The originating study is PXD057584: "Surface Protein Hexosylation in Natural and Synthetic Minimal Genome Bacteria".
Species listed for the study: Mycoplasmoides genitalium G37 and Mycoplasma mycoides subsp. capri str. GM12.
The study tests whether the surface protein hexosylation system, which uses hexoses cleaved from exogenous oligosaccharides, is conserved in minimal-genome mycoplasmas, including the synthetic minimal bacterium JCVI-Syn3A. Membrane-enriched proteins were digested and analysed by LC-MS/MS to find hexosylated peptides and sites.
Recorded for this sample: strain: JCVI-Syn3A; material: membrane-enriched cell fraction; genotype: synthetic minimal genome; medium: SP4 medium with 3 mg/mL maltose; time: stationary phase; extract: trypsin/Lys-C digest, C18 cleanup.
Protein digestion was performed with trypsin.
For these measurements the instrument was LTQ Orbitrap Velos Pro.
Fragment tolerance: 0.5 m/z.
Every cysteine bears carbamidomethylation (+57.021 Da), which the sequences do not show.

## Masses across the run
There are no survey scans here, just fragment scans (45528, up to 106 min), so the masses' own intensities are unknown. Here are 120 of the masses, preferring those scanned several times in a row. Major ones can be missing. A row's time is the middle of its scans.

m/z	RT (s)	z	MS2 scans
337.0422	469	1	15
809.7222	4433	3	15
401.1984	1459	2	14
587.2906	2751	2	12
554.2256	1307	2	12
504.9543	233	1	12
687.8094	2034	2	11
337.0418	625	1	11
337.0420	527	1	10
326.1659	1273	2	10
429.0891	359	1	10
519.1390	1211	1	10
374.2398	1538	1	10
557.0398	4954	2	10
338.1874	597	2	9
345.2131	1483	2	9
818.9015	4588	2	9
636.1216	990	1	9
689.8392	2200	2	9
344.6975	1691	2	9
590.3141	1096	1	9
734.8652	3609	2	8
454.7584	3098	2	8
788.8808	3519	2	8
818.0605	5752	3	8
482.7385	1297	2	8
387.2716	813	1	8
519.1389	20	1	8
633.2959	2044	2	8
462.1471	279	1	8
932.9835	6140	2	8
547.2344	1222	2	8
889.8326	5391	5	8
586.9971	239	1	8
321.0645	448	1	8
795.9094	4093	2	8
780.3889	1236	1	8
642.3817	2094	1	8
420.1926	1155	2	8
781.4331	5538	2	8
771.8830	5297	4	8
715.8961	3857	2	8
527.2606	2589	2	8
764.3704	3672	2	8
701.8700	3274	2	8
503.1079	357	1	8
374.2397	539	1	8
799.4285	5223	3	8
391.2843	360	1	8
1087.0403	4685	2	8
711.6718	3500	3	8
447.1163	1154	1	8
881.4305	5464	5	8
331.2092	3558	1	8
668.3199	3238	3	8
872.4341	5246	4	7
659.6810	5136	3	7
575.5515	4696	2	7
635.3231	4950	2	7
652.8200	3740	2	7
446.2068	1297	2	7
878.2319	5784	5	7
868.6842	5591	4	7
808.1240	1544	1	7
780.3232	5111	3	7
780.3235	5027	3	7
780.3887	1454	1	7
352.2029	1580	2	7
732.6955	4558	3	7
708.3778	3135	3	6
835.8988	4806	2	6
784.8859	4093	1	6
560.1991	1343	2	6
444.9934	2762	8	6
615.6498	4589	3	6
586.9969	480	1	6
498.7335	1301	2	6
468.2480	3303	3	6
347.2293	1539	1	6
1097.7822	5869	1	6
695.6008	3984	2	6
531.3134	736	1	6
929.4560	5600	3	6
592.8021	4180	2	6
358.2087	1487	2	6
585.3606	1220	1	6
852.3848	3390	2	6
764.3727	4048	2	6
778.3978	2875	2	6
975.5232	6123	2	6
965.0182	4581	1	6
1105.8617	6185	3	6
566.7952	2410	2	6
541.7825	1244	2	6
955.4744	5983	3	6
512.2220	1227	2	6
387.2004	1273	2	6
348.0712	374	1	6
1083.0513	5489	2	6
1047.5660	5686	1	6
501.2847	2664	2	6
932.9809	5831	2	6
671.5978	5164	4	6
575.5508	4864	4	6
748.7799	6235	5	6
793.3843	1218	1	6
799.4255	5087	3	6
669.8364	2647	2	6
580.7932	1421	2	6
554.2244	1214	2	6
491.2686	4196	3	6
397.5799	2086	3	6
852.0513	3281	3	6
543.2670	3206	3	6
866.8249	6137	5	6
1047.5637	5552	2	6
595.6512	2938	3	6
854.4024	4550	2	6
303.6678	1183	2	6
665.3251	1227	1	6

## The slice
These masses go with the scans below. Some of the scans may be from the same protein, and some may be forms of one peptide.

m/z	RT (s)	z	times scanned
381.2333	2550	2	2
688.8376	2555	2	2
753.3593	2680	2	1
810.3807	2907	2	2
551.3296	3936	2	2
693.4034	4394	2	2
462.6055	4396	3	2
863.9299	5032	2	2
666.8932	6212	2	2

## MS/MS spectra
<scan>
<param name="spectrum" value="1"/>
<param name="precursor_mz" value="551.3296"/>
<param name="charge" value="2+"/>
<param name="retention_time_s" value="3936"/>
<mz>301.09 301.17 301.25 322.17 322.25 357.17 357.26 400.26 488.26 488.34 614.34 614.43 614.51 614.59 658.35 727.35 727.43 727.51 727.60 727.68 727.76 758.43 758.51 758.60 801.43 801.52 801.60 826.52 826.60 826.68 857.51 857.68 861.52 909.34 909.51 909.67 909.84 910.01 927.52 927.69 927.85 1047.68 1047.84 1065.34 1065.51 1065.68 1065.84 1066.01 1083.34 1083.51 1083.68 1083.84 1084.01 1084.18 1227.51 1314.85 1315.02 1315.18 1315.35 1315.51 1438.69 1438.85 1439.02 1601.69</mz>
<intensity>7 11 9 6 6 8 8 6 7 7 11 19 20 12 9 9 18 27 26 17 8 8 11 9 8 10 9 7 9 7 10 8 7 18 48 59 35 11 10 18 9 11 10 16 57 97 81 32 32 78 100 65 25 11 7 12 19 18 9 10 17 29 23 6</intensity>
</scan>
Fragment ions: 301.17 y3, 400.26 y4, 614.51 y6, 727.51 y7, 826.60 y8, 927.69 y9, 488.26 b5, 801.52 b8, 357.17 b4-H2O
Leading candidate: SSTVLTLVGPK, probability 85%

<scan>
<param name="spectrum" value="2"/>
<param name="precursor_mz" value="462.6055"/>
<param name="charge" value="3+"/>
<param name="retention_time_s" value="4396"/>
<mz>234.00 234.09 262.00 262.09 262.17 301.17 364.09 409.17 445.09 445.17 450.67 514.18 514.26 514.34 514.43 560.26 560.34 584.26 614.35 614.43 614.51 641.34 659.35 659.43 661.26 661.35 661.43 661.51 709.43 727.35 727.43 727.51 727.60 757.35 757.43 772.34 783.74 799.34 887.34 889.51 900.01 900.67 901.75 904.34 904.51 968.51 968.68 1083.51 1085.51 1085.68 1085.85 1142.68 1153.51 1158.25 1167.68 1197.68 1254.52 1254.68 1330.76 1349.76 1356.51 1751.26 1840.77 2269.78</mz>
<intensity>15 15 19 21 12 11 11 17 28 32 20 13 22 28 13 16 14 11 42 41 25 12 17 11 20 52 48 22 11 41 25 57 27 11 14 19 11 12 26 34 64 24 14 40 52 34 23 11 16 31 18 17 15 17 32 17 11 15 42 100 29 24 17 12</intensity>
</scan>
Compared with scan 1, this peptide measures about 284.15 Da heavier. Recurring here: scan 1's y3, y6 and y7. Moved by the same mass: that scan's b5 to 772.34 (b8 here), b8 to 1085.68 (b11 here).
Fragment ions: 301.17 y3, 614.35 y6, 727.51 y7, 364.09 y7^2+, 560.26 b6, 659.35 b7, 772.34 b8, 1085.68 b11, 1142.68 b12, 1197.68 y12-H2O, 641.34 b7-H2O, 968.51 b10-H2O
Leading candidate: IGNSSTVLTLVGPK, probability 90%

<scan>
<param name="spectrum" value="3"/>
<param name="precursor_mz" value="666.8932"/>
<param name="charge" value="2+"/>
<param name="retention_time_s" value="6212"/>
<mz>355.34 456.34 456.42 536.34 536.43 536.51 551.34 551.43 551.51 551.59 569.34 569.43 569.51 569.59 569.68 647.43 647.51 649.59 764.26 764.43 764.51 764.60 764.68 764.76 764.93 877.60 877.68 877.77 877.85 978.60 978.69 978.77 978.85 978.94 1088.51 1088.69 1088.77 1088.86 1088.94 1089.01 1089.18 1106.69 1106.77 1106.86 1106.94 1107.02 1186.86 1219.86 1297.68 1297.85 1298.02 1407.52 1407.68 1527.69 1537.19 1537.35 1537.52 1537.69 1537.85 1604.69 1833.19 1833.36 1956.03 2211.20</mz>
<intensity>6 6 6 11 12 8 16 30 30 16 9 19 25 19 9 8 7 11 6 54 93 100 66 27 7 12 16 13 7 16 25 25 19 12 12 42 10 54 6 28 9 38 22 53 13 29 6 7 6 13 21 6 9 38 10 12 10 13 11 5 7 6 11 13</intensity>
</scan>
Fragment ions: 536.43 y4, 764.60 y6, 877.68 y7, 978.77 y8, 1106.86 y9, 1219.86 y10, 355.34 b3, 456.42 b4, 569.51 b5, 1186.86 b10, 647.43 y5-H2O, 1088.77 y9-H2O, 551.51 b5-H2O
Leading candidate: ILQTIVEEFIK, probability 90%

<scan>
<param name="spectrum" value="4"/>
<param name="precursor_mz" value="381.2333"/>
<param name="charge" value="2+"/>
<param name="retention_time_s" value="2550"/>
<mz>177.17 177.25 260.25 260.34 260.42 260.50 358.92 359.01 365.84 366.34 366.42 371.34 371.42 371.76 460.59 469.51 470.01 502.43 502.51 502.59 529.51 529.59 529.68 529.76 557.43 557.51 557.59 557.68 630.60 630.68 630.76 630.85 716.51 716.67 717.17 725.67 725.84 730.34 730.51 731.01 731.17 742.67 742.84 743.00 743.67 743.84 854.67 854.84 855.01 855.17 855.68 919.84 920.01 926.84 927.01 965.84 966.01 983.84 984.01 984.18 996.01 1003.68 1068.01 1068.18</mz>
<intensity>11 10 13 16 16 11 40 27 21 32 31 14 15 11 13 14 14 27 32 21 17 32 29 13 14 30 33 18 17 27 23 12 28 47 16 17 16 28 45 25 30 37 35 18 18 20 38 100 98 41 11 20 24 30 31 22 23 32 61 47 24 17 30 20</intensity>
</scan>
Fragment ions: 260.34 y2, 529.59 y5, 630.68 y6, 502.51 b5
Leading candidate: MTAVVIK, probability 90%

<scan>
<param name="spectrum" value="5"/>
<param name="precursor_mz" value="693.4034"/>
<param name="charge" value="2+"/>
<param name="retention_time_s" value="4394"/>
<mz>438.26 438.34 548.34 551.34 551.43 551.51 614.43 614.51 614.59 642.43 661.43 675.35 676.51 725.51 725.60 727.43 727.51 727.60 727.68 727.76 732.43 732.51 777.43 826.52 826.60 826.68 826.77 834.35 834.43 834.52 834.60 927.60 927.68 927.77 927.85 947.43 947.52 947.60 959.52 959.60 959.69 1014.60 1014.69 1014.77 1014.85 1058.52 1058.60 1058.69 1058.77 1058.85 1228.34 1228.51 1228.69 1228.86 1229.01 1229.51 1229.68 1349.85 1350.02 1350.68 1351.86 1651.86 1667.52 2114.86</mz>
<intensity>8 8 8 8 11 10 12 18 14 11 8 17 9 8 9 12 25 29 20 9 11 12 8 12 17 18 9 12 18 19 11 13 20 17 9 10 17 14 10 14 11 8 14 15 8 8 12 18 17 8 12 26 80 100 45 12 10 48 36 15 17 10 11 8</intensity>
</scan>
Relative to scan 1, the neutral mass is about 284.15 Da heavier. The peaks in common include scan 1's y6, y7, y8 and y9.
Fragment ions: 614.51 y6, 727.60 y7, 826.68 y8, 927.68 y9, 1014.77 y10, 551.43 y11^2+, 642.43 b7-NH3
Leading candidate: IGNSSTVLTLVGPK, probability 90%

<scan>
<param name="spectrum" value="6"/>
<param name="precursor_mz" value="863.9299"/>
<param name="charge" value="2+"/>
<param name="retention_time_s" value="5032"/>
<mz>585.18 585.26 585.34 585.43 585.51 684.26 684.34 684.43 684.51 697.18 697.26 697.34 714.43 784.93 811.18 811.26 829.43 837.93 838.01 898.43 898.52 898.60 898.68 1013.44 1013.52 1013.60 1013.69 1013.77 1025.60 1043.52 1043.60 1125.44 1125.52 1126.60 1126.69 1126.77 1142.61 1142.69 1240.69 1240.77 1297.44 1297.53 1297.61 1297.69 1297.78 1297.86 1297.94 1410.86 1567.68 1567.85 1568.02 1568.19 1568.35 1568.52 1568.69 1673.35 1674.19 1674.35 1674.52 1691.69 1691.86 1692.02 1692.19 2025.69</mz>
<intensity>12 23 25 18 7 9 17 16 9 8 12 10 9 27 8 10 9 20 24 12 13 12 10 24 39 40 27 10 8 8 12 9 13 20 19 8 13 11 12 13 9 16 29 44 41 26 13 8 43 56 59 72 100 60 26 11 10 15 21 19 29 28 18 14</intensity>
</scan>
Fragment ions: 585.34 y5, 684.34 y6, 898.52 y8, 1013.60 y9, 1126.60 y10, 1240.77 y11, 1297.69 y12, 1410.86 y13, 714.43 b7, 829.43 b8, 1043.60 b10, 1142.61 b11, 697.26 b7-NH3, 811.18 b8-H2O, 1025.60 b10-H2O, 1125.52 b11-NH3
Leading candidate: SNDIGNLDTIVSTYSK, probability 90%

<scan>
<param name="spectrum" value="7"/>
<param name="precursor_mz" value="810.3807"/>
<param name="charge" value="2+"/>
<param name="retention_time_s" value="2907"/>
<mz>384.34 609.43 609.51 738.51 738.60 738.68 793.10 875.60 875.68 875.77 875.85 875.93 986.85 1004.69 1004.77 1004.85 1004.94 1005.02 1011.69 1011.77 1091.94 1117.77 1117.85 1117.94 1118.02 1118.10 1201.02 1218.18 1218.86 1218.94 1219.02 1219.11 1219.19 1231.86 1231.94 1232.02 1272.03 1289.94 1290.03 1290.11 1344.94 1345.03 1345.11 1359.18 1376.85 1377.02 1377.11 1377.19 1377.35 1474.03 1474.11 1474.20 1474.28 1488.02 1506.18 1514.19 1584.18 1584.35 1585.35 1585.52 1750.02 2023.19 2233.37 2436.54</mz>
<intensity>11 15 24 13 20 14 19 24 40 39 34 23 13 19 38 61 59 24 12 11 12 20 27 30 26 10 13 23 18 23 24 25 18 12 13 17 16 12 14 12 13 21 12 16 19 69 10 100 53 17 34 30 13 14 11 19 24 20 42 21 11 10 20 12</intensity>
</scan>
Fragment ions: 609.51 y5, 738.60 y6, 875.68 y7, 1004.85 y8, 1117.94 y9, 1219.02 y10, 1290.03 y11, 1377.02 y12, 1506.18 y13, 1011.69 b9, 1231.94 b11, 1345.03 b12, 1474.11 b13, 986.85 y8-H2O, 1201.02 y10-H2O, 1272.03 y11-H2O, 1488.02 y13-H2O, 384.34 b4-H2O
Leading candidate: NESATLEHEGYLEK, probability 99%

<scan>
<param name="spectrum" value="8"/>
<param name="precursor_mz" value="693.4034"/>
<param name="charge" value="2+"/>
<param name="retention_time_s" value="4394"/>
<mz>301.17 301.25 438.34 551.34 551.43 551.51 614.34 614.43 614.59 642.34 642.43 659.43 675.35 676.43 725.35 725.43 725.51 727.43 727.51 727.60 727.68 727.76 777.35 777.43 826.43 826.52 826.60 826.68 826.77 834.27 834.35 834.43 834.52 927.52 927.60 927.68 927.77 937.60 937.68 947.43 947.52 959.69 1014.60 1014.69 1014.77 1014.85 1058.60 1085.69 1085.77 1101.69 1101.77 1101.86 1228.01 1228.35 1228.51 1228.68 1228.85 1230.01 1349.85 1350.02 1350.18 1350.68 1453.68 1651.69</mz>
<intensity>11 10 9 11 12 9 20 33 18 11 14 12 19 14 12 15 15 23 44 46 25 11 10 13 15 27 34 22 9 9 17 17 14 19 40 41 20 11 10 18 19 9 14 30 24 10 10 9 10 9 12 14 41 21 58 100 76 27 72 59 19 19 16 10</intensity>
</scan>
The same precursor as scan 5 and at about the same time. Recurring here: scan 5's y6, y7, y8, y9, y10 and y11^2+.
Fragment ions: 301.17 y3, 614.43 y6, 727.60 y7, 826.60 y8, 927.68 y9, 1014.69 y10, 1101.86 y11, 551.43 y11^2+, 659.43 b7, 1085.77 b11, 642.43 b7-NH3
Leading candidate: IGNSSTVLTLVGPK, probability 90%

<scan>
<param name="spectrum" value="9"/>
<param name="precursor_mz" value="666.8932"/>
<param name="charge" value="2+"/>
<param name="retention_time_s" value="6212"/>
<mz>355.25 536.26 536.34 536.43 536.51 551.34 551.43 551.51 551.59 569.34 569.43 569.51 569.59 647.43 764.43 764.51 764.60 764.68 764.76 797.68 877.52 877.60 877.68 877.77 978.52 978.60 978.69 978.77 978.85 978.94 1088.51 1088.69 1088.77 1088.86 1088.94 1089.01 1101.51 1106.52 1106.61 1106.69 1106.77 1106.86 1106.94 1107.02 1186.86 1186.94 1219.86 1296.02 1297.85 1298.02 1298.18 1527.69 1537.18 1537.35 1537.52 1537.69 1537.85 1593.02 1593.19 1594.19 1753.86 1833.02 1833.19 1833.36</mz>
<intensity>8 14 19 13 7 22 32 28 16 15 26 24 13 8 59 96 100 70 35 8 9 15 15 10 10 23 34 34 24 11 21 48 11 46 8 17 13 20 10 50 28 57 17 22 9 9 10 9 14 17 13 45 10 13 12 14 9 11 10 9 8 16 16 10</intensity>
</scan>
The same precursor as scan 3 and at about the same time. The peaks in common include that scan's b5, b10, y4, y6, y7, y8, y9 and y10.
Fragment ions: 536.34 y4, 764.60 y6, 877.60 y7, 978.77 y8, 1106.86 y9, 1219.86 y10, 355.25 b3, 569.43 b5, 797.68 b7, 1186.94 b10, 647.43 y5-H2O, 1088.77 y9-H2O, 551.43 b5-H2O
Leading candidate: ILQTIVEEFIK, probability 90%

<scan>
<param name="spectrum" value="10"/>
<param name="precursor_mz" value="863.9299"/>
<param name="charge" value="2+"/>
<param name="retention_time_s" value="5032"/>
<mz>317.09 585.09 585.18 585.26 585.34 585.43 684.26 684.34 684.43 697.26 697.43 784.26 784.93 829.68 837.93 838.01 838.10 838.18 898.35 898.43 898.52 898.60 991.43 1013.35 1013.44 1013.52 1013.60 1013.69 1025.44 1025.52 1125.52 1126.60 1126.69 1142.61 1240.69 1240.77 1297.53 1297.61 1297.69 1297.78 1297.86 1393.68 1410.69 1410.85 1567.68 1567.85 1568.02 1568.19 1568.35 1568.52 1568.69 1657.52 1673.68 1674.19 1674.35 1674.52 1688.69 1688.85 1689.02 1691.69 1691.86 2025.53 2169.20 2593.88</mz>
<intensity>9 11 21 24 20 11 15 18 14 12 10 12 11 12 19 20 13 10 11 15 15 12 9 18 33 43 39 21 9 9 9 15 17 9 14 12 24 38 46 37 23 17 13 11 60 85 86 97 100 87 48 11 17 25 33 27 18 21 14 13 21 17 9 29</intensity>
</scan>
Same precursor as scan 6 and at about the same time. Shared peaks include that scan's y5, y6, y8, y9, y10, y11, y12 and y13.
Fragment ions: 585.26 y5, 684.34 y6, 898.52 y8, 1013.52 y9, 1126.69 y10, 1240.69 y11, 1297.69 y12, 1410.69 y13, 317.09 b3, 1142.61 b11, 1393.68 y13-NH3, 697.26 b7-NH3, 1025.44 b10-H2O, 1125.52 b11-NH3
Leading candidate: SNDIGNLDTIVSTYSK, probability 90%

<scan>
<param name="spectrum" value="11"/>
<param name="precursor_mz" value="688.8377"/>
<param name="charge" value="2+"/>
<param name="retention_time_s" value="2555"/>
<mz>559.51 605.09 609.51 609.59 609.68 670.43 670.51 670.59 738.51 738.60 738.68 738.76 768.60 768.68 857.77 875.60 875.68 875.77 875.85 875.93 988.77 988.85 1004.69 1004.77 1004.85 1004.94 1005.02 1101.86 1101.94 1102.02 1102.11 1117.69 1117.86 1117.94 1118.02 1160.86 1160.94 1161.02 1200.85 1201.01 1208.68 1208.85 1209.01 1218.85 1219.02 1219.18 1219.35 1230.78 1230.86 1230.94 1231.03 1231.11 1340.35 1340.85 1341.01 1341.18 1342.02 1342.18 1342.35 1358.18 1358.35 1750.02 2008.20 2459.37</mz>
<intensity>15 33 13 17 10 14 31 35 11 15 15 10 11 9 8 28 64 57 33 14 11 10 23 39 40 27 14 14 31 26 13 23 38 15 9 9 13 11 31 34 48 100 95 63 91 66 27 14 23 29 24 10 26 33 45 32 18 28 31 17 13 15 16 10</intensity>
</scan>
Against scan 7, this peptide measures about 243.09 Da lighter. Shared peaks include scan 7's y5, y6, y7, y8, y9 and y10. Shifted by that mass: that scan's b9 to 768.60 (b7 here), b11 to 988.77 (b9 here), b12 to 1101.94 (b10 here), b13 to 1230.94 (b11 here).
Fragment ions: 609.59 y5, 738.68 y6, 875.68 y7, 1004.85 y8, 1117.86 y9, 559.51 y9^2+, 1219.02 y10, 768.60 b7, 988.77 b9, 1101.94 b10, 1230.94 b11, 857.77 y7-H2O
Leading candidate: SATLEHEGYLEK, probability 90%

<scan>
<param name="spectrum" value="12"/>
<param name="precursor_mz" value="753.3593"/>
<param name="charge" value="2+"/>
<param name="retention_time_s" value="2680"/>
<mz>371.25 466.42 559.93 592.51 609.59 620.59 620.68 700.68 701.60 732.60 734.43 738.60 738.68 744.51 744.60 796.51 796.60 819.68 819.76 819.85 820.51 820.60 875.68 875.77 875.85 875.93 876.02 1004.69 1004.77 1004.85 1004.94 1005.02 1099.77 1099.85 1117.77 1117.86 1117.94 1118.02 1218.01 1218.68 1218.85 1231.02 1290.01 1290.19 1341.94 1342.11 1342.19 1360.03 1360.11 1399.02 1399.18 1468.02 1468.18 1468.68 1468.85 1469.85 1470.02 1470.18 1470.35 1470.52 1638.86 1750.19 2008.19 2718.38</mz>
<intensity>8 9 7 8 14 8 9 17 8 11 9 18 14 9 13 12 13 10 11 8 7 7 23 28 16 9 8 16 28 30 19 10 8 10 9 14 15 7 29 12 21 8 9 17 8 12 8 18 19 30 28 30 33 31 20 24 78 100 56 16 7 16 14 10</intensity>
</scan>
Relative to scan 7, this peptide measures about 114.04 Da lighter. Shared peaks include scan 7's y5, y6, y7, y8, y9, y10 and y11. Shifted by that mass: that scan's b12 to 1231.02 (b11 here).
Fragment ions: 609.59 y5, 738.60 y6, 875.77 y7, 1004.85 y8, 1117.94 y9, 1218.68 y10, 1290.01 y11, 1231.02 b11, 592.51 y5-NH3, 1341.94 b12-H2O, 1099.77 b10-H2O or y9-H2O, 1360.03 b12 or y12-NH3, 744.60 precursor-H2O^2+
Leading candidate: ESATLEHEGYLEK, probability 90%

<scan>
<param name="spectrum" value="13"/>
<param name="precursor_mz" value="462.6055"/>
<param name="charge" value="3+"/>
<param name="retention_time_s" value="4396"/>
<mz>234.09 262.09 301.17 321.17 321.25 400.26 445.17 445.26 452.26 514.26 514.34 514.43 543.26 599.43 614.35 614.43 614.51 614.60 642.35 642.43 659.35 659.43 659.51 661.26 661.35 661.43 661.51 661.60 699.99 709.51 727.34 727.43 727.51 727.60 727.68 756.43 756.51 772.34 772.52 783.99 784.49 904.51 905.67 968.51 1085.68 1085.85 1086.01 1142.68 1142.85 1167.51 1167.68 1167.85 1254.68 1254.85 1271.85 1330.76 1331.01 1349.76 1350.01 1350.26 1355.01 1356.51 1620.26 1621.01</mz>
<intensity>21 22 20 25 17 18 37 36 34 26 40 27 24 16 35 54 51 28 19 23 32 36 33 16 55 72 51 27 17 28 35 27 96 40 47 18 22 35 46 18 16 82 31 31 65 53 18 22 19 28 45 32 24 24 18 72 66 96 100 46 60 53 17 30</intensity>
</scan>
The same precursor as scan 2 and at about the same time. Recurring here: scan 2's b7, b8, b11, b12, y3, y6 and y7.
Fragment ions: 301.17 y3, 400.26 y4, 614.43 y6, 727.51 y7, 659.43 b7, 772.52 b8, 1085.68 b11, 1142.68 b12, 709.51 y7-H2O, 599.43 y12-H2O^2+, 642.43 b7-NH3, 321.17 b7-H2O^2+, 543.26 b11^2+ or b6-NH3
Leading candidate: IGNSSTVLTLVGPK, probability 90%

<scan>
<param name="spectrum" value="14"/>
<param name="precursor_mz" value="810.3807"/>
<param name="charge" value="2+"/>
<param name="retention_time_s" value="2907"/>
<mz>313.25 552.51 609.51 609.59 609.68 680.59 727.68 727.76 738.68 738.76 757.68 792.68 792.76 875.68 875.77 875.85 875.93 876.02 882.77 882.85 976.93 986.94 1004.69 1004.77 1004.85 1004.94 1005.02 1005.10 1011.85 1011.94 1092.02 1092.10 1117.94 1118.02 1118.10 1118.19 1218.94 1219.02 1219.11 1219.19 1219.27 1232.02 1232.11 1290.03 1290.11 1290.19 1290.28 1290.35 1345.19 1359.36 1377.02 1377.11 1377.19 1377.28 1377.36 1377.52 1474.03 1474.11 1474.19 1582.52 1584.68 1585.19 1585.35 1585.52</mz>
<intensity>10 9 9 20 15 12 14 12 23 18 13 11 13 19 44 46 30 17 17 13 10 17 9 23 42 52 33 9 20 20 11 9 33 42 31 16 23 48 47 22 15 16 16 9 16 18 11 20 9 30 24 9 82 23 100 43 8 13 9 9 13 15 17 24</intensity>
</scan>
The same precursor as scan 7 and at about the same time. The peaks in common include scan 7's y5, y6, y7, y8, y9, y10, y11 and y12.
Fragment ions: 552.51 y4, 609.59 y5, 738.68 y6, 875.85 y7, 1004.94 y8, 1118.02 y9, 1219.02 y10, 1290.11 y11, 1377.02 y12, 882.77 b8, 1011.85 b9, 1474.11 b13, 727.68 b7-H2O
Leading candidate: NESATLEHEGYLEK, probability 99%

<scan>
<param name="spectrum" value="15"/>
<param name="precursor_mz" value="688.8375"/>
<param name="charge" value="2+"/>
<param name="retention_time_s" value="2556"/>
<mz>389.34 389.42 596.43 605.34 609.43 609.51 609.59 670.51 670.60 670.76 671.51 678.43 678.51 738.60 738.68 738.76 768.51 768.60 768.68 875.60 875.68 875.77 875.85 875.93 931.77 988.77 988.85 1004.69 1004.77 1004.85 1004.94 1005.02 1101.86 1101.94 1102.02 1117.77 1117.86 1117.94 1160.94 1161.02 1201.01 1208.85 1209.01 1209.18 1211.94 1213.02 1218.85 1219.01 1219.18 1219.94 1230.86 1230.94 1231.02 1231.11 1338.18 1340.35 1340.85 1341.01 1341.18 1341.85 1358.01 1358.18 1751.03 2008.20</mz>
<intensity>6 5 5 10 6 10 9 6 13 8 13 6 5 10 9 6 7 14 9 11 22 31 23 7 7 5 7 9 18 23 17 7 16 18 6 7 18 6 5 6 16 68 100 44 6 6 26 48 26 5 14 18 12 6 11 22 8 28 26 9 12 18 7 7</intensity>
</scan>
The same precursor as scan 11 and at about the same time. Recurring here: scan 11's b10, b11, y5, y6, y7, y8, y9 and y10.
Fragment ions: 389.34 y3, 609.51 y5, 738.60 y6, 875.77 y7, 1004.85 y8, 1117.86 y9, 1219.01 y10, 768.60 b7, 988.85 b9, 1101.94 b10, 1230.94 b11, 1201.01 y10-H2O
Leading candidate: SATLEHEGYLEK, probability 90%

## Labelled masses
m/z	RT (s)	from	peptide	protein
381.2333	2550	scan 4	MTAVVIK	hrcA
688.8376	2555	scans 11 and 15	SATLEHEGYLEK	hrcA
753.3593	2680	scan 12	ESATLEHEGYLEK	hrcA
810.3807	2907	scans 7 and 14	NESATLEHEGYLEK	hrcA
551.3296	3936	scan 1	SSTVLTLVGPK	hrcA
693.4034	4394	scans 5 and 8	IGNSSTVLTLVGPK	hrcA
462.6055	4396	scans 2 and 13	IGNSSTVLTLVGPK	hrcA
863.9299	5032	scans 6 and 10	SNDIGNLDTIVSTYSK	FtsX-like permease family protein (A0AAE2EI67)
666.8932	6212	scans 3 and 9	ILQTIVEEFIK	hrcA

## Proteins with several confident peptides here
- Scans 1, 2, 3, 4, 5, 7, 8, 9, 11, 12, 13, 14 and 15: 7 peptides of Heat-inducible transcription repressor HrcA (hrcA, Q6MT04, Mycoplasma mycoides). These scans cover residues 9-19, 44-57, 121-127 and 304-317 of its 340 residues.